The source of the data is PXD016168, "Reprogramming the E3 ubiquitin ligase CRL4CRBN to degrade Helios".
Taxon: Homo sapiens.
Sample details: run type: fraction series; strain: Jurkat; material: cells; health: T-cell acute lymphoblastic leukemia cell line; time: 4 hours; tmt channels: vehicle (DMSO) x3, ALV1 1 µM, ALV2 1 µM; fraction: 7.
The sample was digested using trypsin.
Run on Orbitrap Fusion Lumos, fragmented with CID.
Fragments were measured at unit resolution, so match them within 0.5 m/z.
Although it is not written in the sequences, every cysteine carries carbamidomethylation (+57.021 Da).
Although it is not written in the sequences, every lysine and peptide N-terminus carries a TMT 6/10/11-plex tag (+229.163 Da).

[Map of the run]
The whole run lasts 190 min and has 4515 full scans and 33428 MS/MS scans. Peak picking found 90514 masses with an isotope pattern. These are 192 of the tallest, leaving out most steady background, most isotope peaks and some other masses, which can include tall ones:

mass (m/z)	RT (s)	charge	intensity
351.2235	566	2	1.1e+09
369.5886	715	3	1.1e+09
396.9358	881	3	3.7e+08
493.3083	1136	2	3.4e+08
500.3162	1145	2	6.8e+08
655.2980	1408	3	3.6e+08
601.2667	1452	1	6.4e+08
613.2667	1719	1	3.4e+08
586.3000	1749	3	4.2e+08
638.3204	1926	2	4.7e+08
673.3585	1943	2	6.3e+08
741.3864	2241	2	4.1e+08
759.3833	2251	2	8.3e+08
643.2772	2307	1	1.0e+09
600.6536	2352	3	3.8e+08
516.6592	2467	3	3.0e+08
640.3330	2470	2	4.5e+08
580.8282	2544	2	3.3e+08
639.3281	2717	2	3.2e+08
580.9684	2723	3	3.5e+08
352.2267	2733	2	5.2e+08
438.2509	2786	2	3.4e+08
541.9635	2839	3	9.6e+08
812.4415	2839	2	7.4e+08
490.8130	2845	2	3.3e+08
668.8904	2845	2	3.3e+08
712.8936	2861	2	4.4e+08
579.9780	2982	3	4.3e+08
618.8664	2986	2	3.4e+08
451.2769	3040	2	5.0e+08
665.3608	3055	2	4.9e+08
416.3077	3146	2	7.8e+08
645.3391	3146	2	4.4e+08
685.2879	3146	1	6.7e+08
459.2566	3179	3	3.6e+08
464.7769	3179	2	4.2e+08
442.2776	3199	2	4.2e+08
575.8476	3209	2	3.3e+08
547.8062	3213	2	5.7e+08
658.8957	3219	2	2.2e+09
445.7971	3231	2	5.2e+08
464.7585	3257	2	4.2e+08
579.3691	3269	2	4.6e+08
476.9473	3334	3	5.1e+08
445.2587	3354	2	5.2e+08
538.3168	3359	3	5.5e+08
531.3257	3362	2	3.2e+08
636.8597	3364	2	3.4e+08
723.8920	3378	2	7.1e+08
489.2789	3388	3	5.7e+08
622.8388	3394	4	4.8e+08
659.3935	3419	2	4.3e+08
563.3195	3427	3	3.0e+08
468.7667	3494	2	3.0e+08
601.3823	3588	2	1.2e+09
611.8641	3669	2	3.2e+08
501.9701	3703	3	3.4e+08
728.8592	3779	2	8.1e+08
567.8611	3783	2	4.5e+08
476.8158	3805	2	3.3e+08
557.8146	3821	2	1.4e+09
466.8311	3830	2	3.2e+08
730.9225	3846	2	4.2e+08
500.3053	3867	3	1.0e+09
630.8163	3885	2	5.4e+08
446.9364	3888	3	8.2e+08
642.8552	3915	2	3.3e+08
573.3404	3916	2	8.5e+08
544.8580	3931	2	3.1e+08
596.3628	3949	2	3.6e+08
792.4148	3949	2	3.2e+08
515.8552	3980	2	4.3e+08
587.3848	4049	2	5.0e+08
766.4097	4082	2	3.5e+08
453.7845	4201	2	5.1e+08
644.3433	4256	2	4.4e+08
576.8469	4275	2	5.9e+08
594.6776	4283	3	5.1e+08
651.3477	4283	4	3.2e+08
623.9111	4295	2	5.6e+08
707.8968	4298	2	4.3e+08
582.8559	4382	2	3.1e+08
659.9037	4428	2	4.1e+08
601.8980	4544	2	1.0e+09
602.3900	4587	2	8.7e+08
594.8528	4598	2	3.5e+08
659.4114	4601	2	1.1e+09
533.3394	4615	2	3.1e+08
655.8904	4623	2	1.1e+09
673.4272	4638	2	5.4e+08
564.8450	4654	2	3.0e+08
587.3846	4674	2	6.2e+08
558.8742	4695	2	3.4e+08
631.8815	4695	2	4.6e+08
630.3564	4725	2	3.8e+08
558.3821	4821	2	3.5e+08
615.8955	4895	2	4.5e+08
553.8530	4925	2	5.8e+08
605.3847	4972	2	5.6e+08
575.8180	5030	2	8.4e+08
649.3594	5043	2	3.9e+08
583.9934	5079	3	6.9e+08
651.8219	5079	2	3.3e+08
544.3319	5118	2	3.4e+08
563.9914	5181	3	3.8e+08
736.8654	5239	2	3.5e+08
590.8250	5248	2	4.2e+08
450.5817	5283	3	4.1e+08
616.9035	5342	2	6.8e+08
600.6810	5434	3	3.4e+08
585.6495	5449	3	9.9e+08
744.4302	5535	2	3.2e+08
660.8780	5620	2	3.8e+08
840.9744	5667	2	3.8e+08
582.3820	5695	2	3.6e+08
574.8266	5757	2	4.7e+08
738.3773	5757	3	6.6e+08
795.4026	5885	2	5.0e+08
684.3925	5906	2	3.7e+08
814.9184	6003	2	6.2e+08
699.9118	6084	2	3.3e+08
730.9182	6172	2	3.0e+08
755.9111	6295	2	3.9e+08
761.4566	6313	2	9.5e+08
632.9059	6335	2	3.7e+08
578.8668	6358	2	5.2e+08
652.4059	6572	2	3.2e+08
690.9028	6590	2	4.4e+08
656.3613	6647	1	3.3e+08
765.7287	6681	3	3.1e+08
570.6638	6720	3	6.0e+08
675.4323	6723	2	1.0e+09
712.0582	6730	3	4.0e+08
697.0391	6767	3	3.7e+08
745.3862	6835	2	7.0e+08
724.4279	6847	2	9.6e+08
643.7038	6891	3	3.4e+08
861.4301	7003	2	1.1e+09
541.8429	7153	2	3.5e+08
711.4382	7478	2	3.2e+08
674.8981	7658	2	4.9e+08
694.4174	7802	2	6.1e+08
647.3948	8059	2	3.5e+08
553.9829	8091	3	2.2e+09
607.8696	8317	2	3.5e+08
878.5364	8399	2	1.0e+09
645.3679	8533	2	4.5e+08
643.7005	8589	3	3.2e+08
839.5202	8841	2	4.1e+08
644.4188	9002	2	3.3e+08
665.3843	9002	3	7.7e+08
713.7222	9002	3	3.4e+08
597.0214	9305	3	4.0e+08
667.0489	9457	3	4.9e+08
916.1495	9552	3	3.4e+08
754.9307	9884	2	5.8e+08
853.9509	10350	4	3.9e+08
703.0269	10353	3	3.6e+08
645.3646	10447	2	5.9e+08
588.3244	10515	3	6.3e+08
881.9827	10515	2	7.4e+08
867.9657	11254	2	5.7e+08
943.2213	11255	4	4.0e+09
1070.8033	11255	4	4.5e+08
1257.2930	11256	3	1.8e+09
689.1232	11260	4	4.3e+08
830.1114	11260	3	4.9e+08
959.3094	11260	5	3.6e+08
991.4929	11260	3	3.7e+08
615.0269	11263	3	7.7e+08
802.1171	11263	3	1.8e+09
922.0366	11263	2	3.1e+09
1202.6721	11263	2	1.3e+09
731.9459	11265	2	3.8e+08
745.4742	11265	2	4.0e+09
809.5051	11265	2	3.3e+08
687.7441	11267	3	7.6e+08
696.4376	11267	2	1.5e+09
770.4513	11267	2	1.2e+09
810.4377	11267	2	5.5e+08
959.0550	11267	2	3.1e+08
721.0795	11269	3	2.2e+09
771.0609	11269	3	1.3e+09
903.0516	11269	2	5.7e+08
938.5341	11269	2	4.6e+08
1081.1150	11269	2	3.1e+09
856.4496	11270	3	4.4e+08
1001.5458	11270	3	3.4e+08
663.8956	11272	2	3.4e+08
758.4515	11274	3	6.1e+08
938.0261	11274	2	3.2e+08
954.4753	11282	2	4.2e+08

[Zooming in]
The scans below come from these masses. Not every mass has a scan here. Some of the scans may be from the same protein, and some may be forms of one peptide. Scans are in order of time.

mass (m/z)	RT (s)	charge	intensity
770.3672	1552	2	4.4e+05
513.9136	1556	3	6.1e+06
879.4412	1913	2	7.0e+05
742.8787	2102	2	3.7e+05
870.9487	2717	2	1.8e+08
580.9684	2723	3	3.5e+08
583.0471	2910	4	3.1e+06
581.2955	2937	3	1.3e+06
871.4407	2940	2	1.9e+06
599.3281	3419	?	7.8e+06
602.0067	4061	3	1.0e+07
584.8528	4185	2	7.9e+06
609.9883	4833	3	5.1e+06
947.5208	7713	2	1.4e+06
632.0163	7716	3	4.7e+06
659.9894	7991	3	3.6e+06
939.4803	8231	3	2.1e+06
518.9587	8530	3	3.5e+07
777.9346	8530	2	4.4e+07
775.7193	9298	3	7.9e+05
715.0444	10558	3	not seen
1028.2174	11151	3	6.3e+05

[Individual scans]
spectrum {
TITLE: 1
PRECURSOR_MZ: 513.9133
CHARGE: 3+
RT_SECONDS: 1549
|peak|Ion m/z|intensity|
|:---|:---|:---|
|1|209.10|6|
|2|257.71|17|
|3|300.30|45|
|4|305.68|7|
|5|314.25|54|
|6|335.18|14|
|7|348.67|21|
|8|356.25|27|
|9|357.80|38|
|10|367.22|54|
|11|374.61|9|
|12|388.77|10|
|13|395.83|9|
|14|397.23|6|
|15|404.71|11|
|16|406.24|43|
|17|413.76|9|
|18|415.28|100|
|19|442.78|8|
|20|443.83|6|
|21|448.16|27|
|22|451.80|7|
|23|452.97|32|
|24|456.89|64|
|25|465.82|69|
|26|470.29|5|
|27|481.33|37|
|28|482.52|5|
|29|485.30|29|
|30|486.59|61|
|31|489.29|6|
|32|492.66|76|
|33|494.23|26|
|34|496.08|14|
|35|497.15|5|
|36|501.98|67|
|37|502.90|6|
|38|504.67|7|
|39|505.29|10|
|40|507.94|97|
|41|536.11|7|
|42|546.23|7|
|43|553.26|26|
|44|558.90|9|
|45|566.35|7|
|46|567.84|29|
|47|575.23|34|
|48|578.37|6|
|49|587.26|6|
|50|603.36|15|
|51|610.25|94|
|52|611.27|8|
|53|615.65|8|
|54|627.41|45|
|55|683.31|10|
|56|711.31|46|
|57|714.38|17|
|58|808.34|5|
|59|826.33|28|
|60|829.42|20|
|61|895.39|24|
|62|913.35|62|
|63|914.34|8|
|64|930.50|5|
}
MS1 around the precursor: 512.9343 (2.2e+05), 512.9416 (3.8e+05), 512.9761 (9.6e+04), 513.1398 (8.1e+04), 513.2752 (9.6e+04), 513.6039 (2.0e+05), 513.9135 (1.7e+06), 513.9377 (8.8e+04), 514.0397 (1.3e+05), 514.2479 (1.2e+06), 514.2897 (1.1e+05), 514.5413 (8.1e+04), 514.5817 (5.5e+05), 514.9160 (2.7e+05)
Peak annotations:
b(2)^2+	257.71
y(5)^2+	305.68
b(3)^2+	314.25
y(2)	335.18
y(6)^2+	356.25
b(4)^2+	357.80
b(1)	367.22
y(7)-18^2+	404.71
y(3)	406.24
y(7)^2+	413.76
b(5)^2+	415.28
y(8)-18^2+	448.16
b(6)-18^2+ or y(8)^2+	456.89
b(6)^2+	465.82
b(7)-18^2+	485.30
b(7)^2+	494.23
prec-18^3+	507.94
y(4)-17	536.11
y(4)	553.26
b(8)-18^2+	558.90
b(8)^2+	567.84
y(10)-18^2+	578.37
y(10)^2+	587.26
b(9)^2+	603.36
y(5)	610.25
y(5) 13C	611.27
b(3)	627.41
b(10)^2+	683.31
y(6)	711.31
b(4)	714.38
y(7)-18	808.34
y(7)	826.33
b(5)	829.42
y(8)-18	895.39
y(8)	913.35
y(8) 13C	914.34
b(6)	930.50
Candidate peptides: {"HFLSDTGM(ox)ACR": "99%"}
From: 5'-nucleotidase domain-containing protein 1 (NT5DC1, Q5TFE4)

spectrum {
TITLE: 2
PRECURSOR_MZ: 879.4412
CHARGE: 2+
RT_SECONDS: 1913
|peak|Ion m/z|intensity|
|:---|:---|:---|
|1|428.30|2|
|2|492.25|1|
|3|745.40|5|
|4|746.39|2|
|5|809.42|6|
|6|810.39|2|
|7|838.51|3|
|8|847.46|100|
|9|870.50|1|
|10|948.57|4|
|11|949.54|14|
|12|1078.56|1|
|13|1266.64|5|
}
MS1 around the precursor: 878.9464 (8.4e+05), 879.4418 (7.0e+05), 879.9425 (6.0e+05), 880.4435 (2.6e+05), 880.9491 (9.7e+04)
Peak annotations:
b(2)	492.25
b(5)	809.42
b(5) 13C	810.39
y(6)	949.54
y(7)	1078.56
y(9)	1266.64
Candidate peptides: {"M(ox)DSTEPPYSQ(deam)K": "60%"}
From: Elongation factor 1-alpha 1 (EEF1A1, P68104) (or a close relative), if the peptide is right

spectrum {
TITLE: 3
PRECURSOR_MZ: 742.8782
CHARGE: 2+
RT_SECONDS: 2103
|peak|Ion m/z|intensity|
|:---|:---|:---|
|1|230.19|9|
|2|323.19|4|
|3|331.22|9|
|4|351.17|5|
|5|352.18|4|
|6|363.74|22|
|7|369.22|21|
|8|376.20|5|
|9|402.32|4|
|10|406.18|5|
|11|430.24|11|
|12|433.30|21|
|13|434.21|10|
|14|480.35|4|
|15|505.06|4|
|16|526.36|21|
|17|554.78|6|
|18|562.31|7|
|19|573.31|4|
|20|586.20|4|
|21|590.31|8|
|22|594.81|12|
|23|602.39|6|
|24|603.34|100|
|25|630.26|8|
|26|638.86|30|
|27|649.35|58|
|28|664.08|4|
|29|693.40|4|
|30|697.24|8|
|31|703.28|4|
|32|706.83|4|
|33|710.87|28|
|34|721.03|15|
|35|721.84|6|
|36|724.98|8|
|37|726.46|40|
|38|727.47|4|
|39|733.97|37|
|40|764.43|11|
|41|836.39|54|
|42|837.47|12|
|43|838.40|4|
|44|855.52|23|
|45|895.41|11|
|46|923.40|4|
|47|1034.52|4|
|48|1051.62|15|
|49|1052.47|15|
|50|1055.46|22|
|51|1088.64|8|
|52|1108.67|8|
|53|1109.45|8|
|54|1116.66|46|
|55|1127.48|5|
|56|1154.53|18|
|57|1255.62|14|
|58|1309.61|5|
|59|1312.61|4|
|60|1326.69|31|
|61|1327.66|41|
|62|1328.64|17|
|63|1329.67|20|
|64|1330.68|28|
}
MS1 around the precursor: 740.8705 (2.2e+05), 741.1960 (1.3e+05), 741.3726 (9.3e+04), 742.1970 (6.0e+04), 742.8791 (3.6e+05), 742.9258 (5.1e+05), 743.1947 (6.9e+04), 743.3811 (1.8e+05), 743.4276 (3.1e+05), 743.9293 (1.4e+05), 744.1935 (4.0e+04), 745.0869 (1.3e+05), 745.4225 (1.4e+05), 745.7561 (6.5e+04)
Peak annotations:
b(1)	331.22
y(1)	376.20
a(2)	402.32
b(2)	430.24
y(2)	433.30
b(3)-17	573.31
b(3)	590.31
y(4)	649.35
a(4)	693.40
b(4)-18	703.28
prec-18^2+	733.97
y(5)	764.43
b(5)	836.39
b(5) 13C	837.47
y(6)	895.41
b(6)	923.40
b(7)-18	1034.52
b(7)	1052.47
y(7)	1055.46
y(8)	1154.53
Candidate peptides: {"TVCMDSEGK": "99%"}
From: Regulator of chromosome condensation (RCC1, P18754)

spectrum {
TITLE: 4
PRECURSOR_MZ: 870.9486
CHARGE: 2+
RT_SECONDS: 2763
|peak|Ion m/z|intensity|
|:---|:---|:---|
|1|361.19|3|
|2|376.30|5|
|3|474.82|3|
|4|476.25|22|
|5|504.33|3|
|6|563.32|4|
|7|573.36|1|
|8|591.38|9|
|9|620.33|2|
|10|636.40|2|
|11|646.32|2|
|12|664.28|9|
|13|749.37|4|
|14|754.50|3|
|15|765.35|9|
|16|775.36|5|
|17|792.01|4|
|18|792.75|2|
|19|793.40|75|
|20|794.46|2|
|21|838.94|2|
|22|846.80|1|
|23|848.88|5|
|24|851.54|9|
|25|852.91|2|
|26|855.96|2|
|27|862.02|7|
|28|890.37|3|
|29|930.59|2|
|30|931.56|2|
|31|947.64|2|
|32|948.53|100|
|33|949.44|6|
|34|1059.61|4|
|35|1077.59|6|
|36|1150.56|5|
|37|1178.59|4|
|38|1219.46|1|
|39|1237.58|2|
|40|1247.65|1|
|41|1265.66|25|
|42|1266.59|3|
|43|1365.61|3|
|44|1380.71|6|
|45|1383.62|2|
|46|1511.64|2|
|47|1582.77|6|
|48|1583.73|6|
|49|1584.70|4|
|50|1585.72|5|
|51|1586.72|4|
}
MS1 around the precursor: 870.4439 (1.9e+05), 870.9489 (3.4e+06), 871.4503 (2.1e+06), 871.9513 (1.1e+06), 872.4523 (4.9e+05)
Peak annotations:
b(1)	361.19
y(1)	376.30
y(6)^2+	474.82
b(2)	476.25
y(2)	504.33
b(3)	563.32
y(3)-18	573.36
y(3)	591.38
b(4)-18	646.32
b(4)	664.28
y(4)	754.50
a(5)	765.35
b(5)-18	775.36
b(5)	793.40
b(5) 13C	794.46
y(5)	851.54
prec-18^2+	862.02
b(6)	890.37
y(6)-18	930.59
y(6)	948.53
y(6) 13C	949.44
y(7)-18	1059.61
y(7)	1077.59
b(8)	1150.56
y(8)	1178.59
b(9)	1237.58
y(9)-18	1247.65
y(9)	1265.66
y(9) 13C	1266.59
b(10)	1365.61
y(10)	1380.71
Candidate peptides: {"MDSTEPPYSQK": "99%"}
From: Elongation factor 1-alpha 1 (EEF1A1, P68104) (or a close relative)

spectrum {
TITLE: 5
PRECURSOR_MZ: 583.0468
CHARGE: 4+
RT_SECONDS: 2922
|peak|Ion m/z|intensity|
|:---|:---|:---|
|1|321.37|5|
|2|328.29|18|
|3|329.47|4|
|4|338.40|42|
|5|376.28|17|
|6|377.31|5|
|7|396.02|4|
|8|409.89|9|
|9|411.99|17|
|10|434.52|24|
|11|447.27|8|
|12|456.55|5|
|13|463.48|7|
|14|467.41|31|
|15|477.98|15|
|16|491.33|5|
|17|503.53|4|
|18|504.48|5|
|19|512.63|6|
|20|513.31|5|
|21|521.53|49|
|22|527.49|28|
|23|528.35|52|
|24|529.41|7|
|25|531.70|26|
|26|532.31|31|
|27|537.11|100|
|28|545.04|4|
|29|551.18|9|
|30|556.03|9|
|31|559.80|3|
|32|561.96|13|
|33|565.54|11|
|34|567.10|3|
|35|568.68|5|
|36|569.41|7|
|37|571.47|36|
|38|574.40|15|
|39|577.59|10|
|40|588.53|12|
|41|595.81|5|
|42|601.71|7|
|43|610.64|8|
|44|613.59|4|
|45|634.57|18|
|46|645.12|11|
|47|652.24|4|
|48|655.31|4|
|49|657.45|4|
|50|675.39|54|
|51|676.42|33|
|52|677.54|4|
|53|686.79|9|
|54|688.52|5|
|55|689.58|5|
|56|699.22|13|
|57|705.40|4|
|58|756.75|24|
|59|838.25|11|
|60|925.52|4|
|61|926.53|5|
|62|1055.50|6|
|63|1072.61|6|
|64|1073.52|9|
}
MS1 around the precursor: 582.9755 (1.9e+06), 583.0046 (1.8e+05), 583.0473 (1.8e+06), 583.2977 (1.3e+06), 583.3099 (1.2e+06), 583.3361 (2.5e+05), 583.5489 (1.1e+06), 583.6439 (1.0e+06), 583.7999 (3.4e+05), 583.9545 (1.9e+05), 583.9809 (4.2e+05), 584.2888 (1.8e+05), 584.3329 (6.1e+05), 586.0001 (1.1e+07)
Peak annotations:
b(3)^2+	328.29
y(1)	376.28
y(1) 13C	377.31
b(4)^2+	409.89
y(6)^2+	434.52
y(2)	447.27
b(5)^2+	467.41
y(7)^2+	477.98
y(8)^2+	521.53
b(2)	527.49
b(6)^2+	531.70
b(7)^2+	588.53
y(10)^2+	634.57
b(8)^2+	645.12
b(3)	655.31
b(9)^2+	688.52
y(11)^2+	699.22
y(12)^2+	756.75
y(13)^2+	838.25
Candidate peptides: {"CHQYDELLSSPEGHAK": "99%"}
From: TBC domain-containing protein kinase-like protein (TBCK, Q8TEA7)

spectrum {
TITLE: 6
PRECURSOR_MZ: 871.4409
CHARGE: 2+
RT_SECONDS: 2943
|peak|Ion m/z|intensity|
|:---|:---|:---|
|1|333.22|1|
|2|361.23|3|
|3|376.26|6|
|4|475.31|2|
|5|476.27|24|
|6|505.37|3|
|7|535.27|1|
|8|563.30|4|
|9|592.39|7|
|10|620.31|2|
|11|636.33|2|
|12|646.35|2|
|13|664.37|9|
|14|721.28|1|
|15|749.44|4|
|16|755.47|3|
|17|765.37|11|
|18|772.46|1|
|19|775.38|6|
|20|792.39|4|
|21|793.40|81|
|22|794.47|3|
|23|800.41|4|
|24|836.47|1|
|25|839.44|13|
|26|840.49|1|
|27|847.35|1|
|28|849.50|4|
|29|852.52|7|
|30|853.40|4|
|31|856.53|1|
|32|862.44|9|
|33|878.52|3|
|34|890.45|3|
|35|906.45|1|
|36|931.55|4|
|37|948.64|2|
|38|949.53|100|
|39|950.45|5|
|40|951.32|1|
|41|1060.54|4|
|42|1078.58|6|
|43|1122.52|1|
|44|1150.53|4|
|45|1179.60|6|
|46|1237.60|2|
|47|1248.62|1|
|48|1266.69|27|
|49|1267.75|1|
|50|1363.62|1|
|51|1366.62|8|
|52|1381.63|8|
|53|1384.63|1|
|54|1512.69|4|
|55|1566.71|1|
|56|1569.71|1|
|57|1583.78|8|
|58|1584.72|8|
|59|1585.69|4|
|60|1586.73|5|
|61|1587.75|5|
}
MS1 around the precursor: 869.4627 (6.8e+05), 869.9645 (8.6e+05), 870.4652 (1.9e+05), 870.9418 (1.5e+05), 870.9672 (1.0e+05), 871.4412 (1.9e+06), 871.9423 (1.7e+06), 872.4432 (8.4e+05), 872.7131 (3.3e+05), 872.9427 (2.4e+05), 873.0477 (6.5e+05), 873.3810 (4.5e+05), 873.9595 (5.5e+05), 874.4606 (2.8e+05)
Against scan 4, this peptide measures about 0.98 Da heavier. The peaks in common include that scan's b(3), b(4), b(5), b(6), b(8), b(9), y(1) and y(6)^2+.
Peak annotations:
a(1)	333.22
b(1)	361.23
y(1)	376.26
y(6)^2+	475.31
b(2)	476.27
y(2)	505.37
a(3)	535.27
b(3)	563.30
y(3)	592.39
a(4)	636.33
b(4)-18	646.35
b(4)	664.37
y(4)	755.47
a(5)	765.37
b(5)-18	775.38
b(5)	793.40
b(5) 13C	794.47
y(5)	852.52
y(5) 13C	853.40
prec-18^2+	862.44
b(6)	890.45
y(6)-18	931.55
y(6)	949.53
y(6) 13C	950.45
y(7)-18	1060.54
y(7)	1078.58
b(8)	1150.53
y(8)	1179.60
b(9)	1237.60
y(9)-18	1248.62
y(9)	1266.69
y(9) 13C	1267.75
b(10)	1366.62
y(10)	1381.63
Candidate peptides: {"MDSTEPPYSQ(deam)K": "99%"}
From: Elongation factor 1-alpha 1 (EEF1A1, P68104) (or a close relative)

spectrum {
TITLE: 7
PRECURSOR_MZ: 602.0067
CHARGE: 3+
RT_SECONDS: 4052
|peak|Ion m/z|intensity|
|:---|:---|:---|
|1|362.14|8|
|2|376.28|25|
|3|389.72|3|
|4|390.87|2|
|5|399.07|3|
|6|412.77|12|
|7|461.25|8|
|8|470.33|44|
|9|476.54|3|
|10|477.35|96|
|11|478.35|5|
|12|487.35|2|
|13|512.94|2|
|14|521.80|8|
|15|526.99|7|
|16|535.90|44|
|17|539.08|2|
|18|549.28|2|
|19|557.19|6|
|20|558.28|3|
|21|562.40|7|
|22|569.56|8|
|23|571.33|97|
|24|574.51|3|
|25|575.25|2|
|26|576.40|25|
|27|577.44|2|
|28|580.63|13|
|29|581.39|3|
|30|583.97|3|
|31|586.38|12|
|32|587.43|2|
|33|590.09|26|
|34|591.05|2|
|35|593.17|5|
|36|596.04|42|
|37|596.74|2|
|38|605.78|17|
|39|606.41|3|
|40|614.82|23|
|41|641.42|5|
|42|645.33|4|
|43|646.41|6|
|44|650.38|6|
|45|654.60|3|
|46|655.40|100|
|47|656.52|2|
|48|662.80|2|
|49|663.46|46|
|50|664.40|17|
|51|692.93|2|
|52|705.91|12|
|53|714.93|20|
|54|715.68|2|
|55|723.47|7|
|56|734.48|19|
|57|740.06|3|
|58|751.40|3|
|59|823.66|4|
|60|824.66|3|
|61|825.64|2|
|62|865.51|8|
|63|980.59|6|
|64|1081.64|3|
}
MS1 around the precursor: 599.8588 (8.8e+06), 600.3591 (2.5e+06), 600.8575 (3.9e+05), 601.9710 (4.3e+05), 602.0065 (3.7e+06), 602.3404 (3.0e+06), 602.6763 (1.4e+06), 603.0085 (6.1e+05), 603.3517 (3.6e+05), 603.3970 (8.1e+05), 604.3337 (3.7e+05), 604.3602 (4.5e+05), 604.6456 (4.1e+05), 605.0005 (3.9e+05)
Peak annotations:
b(5)^2+	362.14
y(1)	376.28
b(6)^2+	412.77
b(7)^2+	470.33
y(2)	477.35
y(2) 13C	478.35
b(3)	487.35
b(8)^2+	535.90
b(9)^2+	571.33
y(3)	576.40
y(3) 13C	577.44
b(4)	586.38
b(4) 13C	587.43
prec-18^3+	596.04
b(10)-18^2+	605.78
b(10)^2+	614.82
y(4)-17	646.41
b(11)-18^2+	655.40
y(4)	663.46
b(12)-18^2+	705.91
b(12)^2+	714.93
b(5)	723.47
y(5)	734.48
y(6)	865.51
y(7)	980.59
y(8)	1081.64
Candidate peptides: {"GLSVHTDMASVTK": "99%"}
From: Segment polarity protein dishevelled homolog DVL-2 (DVL2, O14641)

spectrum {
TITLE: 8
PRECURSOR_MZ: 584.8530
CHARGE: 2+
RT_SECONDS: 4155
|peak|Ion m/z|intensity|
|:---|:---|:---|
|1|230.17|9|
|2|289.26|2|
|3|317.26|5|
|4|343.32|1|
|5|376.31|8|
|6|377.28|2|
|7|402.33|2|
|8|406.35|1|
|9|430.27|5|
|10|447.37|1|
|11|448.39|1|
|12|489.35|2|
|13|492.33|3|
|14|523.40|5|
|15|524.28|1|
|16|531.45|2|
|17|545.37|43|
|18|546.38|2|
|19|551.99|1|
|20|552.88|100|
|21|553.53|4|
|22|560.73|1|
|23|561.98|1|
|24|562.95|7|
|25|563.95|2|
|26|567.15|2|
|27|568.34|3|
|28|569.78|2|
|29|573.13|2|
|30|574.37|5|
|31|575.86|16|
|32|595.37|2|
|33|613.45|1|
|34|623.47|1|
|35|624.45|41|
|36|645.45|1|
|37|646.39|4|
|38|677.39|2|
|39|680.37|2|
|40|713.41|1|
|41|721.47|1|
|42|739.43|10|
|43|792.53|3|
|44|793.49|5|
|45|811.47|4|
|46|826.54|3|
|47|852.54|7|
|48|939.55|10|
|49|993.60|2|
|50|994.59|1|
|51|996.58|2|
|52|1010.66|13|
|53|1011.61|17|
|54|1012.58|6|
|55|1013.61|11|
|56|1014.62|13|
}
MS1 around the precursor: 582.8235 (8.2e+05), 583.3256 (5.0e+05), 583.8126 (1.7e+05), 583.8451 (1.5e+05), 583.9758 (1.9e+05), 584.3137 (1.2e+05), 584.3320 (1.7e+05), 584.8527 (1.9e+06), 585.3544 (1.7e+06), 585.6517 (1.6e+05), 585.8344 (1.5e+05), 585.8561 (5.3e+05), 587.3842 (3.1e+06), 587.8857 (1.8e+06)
Peak annotations:
b(2)	430.27
prec-18^2+	575.86
y(6)	739.43
y(7)	826.54
a(6)	852.54
Candidate peptides: {"ISLHSINR": "75%"}
From: Ankyrin repeat domain-containing protein 31 (ANKRD31, Q8N7Z5), if the peptide is right

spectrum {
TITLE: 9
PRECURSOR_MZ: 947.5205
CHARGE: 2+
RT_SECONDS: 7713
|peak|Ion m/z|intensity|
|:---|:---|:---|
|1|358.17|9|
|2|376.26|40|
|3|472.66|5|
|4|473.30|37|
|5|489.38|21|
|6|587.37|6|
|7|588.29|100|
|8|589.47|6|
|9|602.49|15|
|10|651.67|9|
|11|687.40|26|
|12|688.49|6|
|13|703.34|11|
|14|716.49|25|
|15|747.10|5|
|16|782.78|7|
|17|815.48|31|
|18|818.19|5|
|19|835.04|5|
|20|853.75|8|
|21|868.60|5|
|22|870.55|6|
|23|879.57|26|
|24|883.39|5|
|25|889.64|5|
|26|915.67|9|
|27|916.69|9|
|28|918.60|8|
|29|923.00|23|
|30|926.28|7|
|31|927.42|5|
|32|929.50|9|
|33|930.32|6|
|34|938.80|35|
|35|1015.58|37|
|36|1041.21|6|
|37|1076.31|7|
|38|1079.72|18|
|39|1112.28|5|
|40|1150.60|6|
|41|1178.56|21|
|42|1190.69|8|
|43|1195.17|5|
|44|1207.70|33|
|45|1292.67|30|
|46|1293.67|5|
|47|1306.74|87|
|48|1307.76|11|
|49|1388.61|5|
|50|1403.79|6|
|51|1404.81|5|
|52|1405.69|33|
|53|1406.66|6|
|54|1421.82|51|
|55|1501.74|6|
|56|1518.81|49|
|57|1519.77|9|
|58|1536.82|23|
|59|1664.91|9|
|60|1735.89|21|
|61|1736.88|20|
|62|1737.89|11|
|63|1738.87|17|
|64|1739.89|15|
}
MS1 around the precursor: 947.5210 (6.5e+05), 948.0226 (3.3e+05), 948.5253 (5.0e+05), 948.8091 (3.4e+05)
Peak annotations:
b(1)	358.17
y(1)	376.26
b(2)	473.30
y(2)	489.38
b(3)	588.29
b(3) 13C	589.47
y(3)	602.49
b(4)	687.40
b(4) 13C	688.49
y(4)	716.49
b(5)	815.48
y(5)	879.57
prec-18^2+	938.80
b(7)	1015.58
y(7)	1079.72
a(8)	1150.60
b(8)	1178.56
y(8)-17	1190.69
y(8)	1207.70
b(9)	1292.67
b(9) 13C	1293.67
y(9)	1306.74
y(9) 13C	1307.76
b(10)-17	1388.61
y(10)-18	1403.79
b(10)	1405.69
b(10) 13C	1406.66
y(10)	1421.82
b(11)-17	1501.74
b(11)	1518.81
y(11)	1536.82
Candidate peptides: {"QDDVQEAYNLIK": "99%"}
From: Intraflagellar transport protein 56 (IFT56, A0AVF1)

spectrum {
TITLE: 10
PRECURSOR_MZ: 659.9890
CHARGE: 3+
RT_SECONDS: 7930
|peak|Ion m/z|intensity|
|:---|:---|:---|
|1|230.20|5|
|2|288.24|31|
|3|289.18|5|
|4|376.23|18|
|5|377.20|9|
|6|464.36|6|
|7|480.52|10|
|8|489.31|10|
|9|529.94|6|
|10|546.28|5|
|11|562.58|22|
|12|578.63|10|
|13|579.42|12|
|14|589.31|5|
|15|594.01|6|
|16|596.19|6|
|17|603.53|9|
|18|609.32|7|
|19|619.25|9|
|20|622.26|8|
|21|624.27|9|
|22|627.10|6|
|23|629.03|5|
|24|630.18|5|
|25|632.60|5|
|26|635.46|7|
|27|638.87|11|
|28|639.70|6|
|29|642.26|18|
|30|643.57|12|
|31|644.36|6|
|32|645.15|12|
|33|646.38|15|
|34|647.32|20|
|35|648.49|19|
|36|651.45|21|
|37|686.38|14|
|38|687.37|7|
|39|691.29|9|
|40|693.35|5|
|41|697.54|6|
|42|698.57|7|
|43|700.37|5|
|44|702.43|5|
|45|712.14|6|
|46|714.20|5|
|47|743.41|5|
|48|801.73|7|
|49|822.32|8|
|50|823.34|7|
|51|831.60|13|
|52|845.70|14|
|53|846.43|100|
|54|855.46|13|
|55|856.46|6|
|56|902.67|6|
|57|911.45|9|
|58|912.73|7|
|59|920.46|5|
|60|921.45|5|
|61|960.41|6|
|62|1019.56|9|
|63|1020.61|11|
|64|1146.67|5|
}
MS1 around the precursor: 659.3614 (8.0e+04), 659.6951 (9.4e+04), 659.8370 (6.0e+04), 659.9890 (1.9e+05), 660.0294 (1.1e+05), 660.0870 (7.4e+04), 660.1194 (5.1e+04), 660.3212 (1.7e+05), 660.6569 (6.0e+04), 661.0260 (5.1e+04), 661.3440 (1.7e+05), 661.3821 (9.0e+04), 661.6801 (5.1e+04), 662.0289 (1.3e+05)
Peak annotations:
y(2)	288.24
y(7)^2+	480.52
y(8)^2+	529.94
b(8)^2+	578.63
y(9)^2+	603.53
b(4)	686.38
b(4) 13C	687.37
y(5)	691.29
y(6)	822.32
b(12)^2+	845.70
b(6)	920.46
b(7)	1019.56
Candidate peptides: {"FPPDSFVHMCQDLR": "99%"}
From: Vacuolar protein sorting-associated protein 16 homolog (VPS16, Q9H269)

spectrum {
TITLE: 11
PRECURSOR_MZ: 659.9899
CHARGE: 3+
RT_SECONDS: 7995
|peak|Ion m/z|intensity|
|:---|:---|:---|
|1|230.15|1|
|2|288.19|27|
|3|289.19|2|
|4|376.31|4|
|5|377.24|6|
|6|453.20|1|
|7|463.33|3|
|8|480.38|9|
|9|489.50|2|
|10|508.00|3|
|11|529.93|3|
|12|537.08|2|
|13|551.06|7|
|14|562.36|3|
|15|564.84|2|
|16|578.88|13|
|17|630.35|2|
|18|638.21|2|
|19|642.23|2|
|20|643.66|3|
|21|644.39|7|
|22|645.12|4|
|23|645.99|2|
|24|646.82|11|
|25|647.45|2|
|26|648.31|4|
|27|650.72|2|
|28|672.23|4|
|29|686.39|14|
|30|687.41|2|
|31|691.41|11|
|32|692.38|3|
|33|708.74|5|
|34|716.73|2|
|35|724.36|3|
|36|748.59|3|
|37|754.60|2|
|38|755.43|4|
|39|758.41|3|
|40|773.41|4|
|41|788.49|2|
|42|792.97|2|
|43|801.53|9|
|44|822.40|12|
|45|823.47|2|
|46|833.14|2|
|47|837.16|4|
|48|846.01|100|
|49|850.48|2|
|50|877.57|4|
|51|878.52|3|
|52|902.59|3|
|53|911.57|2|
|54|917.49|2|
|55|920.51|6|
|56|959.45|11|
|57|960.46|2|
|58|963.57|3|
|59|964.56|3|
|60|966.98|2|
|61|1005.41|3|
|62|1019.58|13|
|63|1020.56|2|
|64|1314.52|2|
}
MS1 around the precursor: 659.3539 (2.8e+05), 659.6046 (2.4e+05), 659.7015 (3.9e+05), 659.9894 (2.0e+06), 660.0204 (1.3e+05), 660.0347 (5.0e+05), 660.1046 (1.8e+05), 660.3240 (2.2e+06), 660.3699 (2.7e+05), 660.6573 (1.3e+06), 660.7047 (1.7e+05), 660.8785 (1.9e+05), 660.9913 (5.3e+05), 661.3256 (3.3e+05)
The same precursor as scan 10. The peaks in common include that scan's b(7), b(8)^2+, b(12)^2+, y(2), y(5), y(6), y(7)^2+ and y(8)^2+.
Peak annotations:
y(2)	288.19
b(1)	377.24
y(7)^2+	480.38
y(8)^2+	529.93
b(8)^2+	578.88
b(9)^2+	644.39
y(10)^2+	646.82
b(4)	686.39
b(4) 13C	687.41
y(5)	691.41
y(5) 13C	692.38
b(10)^2+	724.36
b(5)-18	755.43
b(5)	773.41
y(13)^2+	801.53
y(6)	822.40
y(6) 13C	823.47
b(12)^2+	846.01
b(6)	920.51
y(7)	959.45
y(7) 13C	960.46
b(7)	1019.58
b(7) 13C	1020.56
Candidate peptides: {"FPPDSFVHMCQDLR": "99%"}
From: Vacuolar protein sorting-associated protein 16 homolog (VPS16, Q9H269)

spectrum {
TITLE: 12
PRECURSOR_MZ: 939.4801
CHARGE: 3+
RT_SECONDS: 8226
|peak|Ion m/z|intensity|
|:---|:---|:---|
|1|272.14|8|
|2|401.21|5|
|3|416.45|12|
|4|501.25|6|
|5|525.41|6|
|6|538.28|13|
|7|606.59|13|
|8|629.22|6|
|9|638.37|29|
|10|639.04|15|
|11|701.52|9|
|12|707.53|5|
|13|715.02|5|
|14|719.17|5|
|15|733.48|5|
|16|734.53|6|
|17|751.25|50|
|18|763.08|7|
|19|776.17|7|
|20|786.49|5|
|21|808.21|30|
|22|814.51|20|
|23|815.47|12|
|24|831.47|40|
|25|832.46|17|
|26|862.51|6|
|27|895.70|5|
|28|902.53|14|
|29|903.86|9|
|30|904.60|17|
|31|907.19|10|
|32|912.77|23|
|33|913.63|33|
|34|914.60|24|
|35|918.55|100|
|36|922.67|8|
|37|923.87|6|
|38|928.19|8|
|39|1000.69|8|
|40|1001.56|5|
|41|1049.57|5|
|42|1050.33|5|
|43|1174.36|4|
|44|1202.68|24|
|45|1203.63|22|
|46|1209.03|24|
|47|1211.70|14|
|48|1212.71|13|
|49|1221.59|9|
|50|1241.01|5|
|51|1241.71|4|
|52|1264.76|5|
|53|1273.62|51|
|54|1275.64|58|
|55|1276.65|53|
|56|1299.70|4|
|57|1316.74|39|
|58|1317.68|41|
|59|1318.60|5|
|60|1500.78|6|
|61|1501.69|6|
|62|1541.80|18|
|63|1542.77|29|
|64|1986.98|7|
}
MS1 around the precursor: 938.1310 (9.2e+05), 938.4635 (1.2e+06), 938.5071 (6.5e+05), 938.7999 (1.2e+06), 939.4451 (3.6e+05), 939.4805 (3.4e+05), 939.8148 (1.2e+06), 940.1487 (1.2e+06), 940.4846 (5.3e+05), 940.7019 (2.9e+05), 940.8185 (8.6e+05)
Peak annotations:
y(2)	272.14
y(3)	401.21
y(7)^2+	416.45
y(9)^2+	525.41
y(4)	538.28
y(16)^3+	606.59
y(11)^2+	638.37
b(4)	701.52
b(11)^2+	707.53
y(6)	734.53
y(13)^2+	751.25
a(5)	786.49
y(14)^2+	808.21
b(5)	814.51
b(5) 13C	815.47
y(7)	831.47
y(7) 13C	832.46
b(6)-18	895.70
y(8)	902.53
b(6)	913.63
b(6) 13C	914.60
b(7)	1000.69
b(7) 13C	1001.56
y(9)	1049.57
b(9)	1202.68
b(9) 13C	1203.63
b(20)^2+	1209.03
b(21)^2+	1273.62
y(11)	1275.64
y(11) 13C	1276.65
b(10)-17	1299.70
b(10)	1316.74
y(13)	1500.78
y(13) 13C	1501.69
b(12)	1541.80
Candidate peptides: {"VVSWLVSSDNPQPEM(ox)APPVHEPR": "99%"}
From: Segment polarity protein dishevelled homolog DVL-2 (DVL2, O14641)

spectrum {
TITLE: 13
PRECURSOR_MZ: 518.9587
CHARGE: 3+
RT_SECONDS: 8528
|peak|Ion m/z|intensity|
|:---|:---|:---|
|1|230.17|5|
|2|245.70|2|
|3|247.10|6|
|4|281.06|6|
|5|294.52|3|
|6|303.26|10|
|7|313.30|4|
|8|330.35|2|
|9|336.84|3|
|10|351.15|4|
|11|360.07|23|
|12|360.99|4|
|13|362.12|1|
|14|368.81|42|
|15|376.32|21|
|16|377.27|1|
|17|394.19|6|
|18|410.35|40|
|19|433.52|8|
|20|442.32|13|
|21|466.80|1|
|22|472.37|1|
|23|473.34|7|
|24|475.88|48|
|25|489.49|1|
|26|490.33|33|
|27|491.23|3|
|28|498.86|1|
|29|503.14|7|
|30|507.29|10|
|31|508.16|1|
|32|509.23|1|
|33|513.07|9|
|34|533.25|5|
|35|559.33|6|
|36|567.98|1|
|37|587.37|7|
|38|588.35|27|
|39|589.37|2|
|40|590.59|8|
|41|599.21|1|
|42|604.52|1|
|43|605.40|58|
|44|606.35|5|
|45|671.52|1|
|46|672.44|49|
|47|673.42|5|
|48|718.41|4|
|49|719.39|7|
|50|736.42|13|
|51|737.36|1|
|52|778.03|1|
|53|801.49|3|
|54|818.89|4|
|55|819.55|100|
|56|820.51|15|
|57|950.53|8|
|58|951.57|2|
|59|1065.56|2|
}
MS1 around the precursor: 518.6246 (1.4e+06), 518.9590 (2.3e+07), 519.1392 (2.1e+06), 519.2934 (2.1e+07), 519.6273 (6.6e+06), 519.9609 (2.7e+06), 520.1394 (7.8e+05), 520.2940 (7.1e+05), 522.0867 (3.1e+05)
Peak annotations:
y(3)^2+	303.26
b(4)^2+	336.84
y(4)-18^2+ or y(4)-17^2+	360.07
y(4)^2+	368.81
y(1)	376.32
y(1) 13C	377.27
b(5)^2+	410.35
y(5)^2+	442.32
y(2)-17	473.34
b(6)^2+	475.88
y(2)	490.33
y(2) 13C	491.23
prec-18^3+	513.07
b(7)^2+	533.25
b(3)	559.33
y(3)-18	587.37
y(3)-17	588.35
y(3)-17 13C	589.37
y(3)	605.40
y(3) 13C	606.35
b(4)	672.44
b(4) 13C	673.42
y(4)-18	718.41
y(4)-17	719.39
y(4)	736.42
y(4) 13C	737.36
b(5)-18	801.49
b(5)	819.55
b(5) 13C	820.51
b(6)	950.53
b(6) 13C	951.57
b(7)	1065.56
Candidate peptides: {"VTELFMDNK": "99%"}
From: Kinesin-like protein KIF11 (KIF11, P52732)

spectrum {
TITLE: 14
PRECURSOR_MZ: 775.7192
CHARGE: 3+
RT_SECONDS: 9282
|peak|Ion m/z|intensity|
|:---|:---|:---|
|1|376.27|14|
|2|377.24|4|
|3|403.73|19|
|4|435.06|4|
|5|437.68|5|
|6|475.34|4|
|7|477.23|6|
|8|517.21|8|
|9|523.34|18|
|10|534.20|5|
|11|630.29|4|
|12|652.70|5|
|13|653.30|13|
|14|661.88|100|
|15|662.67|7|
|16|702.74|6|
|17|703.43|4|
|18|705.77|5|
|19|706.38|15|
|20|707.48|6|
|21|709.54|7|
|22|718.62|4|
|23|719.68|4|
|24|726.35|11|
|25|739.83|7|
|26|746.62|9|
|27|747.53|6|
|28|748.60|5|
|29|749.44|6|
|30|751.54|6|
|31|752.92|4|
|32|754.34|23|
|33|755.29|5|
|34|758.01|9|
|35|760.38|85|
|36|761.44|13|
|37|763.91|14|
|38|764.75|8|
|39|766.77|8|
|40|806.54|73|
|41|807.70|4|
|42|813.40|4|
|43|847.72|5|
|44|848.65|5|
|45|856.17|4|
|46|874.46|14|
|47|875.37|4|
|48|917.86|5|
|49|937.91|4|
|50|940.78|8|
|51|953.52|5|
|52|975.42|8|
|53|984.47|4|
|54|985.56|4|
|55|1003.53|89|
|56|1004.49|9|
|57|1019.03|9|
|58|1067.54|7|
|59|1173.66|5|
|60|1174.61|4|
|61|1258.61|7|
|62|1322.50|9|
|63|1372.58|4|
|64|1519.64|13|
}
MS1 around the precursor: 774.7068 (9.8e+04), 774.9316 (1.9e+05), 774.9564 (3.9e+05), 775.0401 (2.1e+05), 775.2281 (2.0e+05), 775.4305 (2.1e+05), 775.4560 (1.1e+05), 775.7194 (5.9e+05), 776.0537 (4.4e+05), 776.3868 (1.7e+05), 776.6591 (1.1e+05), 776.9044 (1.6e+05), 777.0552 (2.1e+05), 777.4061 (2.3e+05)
Peak annotations:
y(1)	376.27
y(1) 13C	377.24
y(4)^2+	403.73
y(5)^2+	477.23
y(2)	523.34
b(4)	630.29
y(9)-17^2+ or y(9)-18^2+	653.30
y(9)^2+	661.88
y(3)	709.54
y(10)^2+	726.35
b(12)^2+	760.38
y(4)	806.54
y(4) 13C	807.70
y(12)^2+	848.65
b(6)	874.46
b(6) 13C	875.37
y(5)	953.52
b(7)	1003.53
b(7) 13C	1004.49
y(6)	1067.54
b(10)	1258.61
b(11)	1372.58
b(12)	1519.64
Candidate peptides: {"NGDNMLEPSANM(ox)PWFK": "99%"}
From: Elongation factor 1-alpha 1 (EEF1A1, P68104) (or a close relative)

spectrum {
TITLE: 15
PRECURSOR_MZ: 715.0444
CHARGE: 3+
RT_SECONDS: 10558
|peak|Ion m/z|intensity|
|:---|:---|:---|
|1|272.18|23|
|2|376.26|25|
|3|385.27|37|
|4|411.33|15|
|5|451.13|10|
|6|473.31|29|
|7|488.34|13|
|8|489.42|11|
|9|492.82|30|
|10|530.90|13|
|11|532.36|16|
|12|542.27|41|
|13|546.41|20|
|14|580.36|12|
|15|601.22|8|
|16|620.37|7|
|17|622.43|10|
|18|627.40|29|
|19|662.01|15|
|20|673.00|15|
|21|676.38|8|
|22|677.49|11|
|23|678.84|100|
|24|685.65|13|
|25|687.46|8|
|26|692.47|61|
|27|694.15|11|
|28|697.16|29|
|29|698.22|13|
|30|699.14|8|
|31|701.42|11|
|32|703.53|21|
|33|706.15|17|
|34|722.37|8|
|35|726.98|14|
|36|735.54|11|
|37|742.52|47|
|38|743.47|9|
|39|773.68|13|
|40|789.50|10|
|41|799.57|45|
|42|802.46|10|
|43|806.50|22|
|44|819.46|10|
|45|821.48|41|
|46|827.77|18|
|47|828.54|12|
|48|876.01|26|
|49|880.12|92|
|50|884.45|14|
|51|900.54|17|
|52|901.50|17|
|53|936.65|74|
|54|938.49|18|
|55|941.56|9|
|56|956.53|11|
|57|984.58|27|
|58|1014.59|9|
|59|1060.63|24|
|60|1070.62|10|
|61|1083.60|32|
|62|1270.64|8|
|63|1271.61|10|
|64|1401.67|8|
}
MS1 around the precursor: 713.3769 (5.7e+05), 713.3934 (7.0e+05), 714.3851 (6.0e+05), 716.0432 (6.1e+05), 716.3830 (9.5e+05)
Peak annotations:
y(2)	272.18
y(3)	385.27
y(8)^2+	451.13
y(9)^2+	530.90
y(4)	532.36
a(3) or y(10)^2+	580.36
b(8)^2+	622.43
y(5)-18	627.40
y(11)^2+	662.01
b(9)^2+	673.00
b(10)-18^2+	692.47
b(10)^2+	701.42
b(4)	722.37
y(6)	742.52
y(6) 13C	743.47
y(7)	799.57
b(12)^2+	806.50
b(5)	821.48
b(13)^2+	880.12
y(8)	900.54
b(14)^2+	936.65
a(6)	956.53
b(6)	984.58
y(9)	1060.63
b(7)	1083.60
b(10)	1401.67
Candidate peptides: {"SYQNVYVCTGPLFLPR": "99%"}
From: Endonuclease G, mitochondrial (ENDOG, Q14249)

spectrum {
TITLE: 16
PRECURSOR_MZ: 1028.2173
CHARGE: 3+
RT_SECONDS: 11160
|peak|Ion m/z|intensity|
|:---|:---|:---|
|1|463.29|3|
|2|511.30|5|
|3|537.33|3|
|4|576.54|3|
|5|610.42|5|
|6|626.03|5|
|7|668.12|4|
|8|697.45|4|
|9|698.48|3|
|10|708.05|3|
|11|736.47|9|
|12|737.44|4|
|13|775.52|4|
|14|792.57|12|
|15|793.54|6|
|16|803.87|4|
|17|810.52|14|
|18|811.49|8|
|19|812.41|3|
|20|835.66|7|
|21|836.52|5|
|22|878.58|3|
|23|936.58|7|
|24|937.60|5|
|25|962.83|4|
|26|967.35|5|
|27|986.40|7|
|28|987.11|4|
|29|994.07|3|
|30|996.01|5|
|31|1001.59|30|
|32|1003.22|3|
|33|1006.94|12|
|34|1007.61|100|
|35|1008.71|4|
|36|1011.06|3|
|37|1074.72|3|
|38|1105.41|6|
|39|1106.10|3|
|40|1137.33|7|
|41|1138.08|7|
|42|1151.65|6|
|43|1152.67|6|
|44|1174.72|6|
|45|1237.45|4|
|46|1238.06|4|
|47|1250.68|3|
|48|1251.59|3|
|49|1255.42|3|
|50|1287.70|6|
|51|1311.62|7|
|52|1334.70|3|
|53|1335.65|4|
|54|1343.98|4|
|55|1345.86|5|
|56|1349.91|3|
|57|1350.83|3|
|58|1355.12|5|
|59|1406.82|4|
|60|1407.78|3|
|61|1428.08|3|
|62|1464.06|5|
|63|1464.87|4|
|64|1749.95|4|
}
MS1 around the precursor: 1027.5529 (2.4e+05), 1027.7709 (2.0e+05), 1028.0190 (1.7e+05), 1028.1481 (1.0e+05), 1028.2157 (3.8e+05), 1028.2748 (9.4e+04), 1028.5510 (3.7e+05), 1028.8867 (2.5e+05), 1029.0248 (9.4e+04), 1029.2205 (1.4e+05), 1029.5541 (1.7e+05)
Peak annotations:
y(2)	463.29
b(3)	511.30
y(7)^2+	537.33
b(4)	610.42
b(5)	697.45
y(4)	736.47
y(4) 13C	737.44
b(6)-18	792.57
b(6)-18 13C	793.54
b(6)	810.52
b(6) 13C	811.49
y(5)	835.66
y(5) 13C	836.52
y(6)	936.58
y(6) 13C	937.60
y(19)^2+	1137.33
b(9)	1151.65
b(10)	1250.68
y(10)	1334.70
b(11)	1349.91
b(11) 13C	1350.83
Candidate peptides: {"PALVSIPEDVVQAEAGGM(ox)HTVCLSK": "99%"}
From: Regulator of chromosome condensation (RCC1, P18754)

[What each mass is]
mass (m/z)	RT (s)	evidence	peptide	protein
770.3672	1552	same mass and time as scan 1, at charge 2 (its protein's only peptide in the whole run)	HFLSDTGM(ox)ACR	NT5DC1 (rests on one peptide)
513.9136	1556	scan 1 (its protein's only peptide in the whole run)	HFLSDTGM(ox)ACR	NT5DC1 (rests on one peptide)
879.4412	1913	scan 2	M(ox)DSTEPPYSQ(deam)K (uncertain)	EEF1A1 (or a close relative), if the peptide is right
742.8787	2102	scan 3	TVCMDSEGK	RCC1
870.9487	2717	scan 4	MDSTEPPYSQK	EEF1A1 (or a close relative)
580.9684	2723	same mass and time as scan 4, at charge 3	MDSTEPPYSQK	EEF1A1 (or a close relative)
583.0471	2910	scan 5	CHQYDELLSSPEGHAK	TBCK
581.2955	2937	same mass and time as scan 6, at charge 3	MDSTEPPYSQ(deam)K	EEF1A1 (or a close relative)
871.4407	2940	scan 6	MDSTEPPYSQ(deam)K	EEF1A1 (or a close relative)
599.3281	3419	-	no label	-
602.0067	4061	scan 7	GLSVHTDMASVTK	DVL2
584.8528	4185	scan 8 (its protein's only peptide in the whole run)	ISLHSINR (uncertain)	ANKRD31, if the peptide is right (rests on one peptide)
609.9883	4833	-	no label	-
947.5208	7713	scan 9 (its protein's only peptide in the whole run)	QDDVQEAYNLIK	IFT56 (rests on one peptide)
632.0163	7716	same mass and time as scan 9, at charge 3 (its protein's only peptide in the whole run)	QDDVQEAYNLIK	IFT56 (rests on one peptide)
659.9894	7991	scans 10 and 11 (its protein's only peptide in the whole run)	FPPDSFVHMCQDLR	VPS16 (rests on one peptide)
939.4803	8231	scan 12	VVSWLVSSDNPQPEM(ox)APPVHEPR	DVL2
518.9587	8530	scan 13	VTELFMDNK	KIF11
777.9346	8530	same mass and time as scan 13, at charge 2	VTELFMDNK	KIF11
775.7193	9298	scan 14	NGDNMLEPSANM(ox)PWFK	EEF1A1 (or a close relative)
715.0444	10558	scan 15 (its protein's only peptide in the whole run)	SYQNVYVCTGPLFLPR	ENDOG (rests on one peptide)
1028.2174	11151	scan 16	PALVSIPEDVVQAEAGGM(ox)HTVCLSK	RCC1

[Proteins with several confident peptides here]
- Scans 3 and 16: 2 peptides of Regulator of chromosome condensation (RCC1, P18754). These scans cover residues 60-84 and 306-314 of its 421 residues.
- Scans 4, 6 and 14: 2 peptides of Elongation factor 1-alpha 1 (EEF1A1, P68104). These scans cover residues 155-165 and 197-212 of its 462 residues. Each could also come from a close relative. Scan 2 may belong here too.
- Scans 7 and 12: 2 peptides of Segment polarity protein dishevelled homolog DVL-2 (DVL2, O14641). These scans cover residues 85-107 and 416-428 of its 736 residues.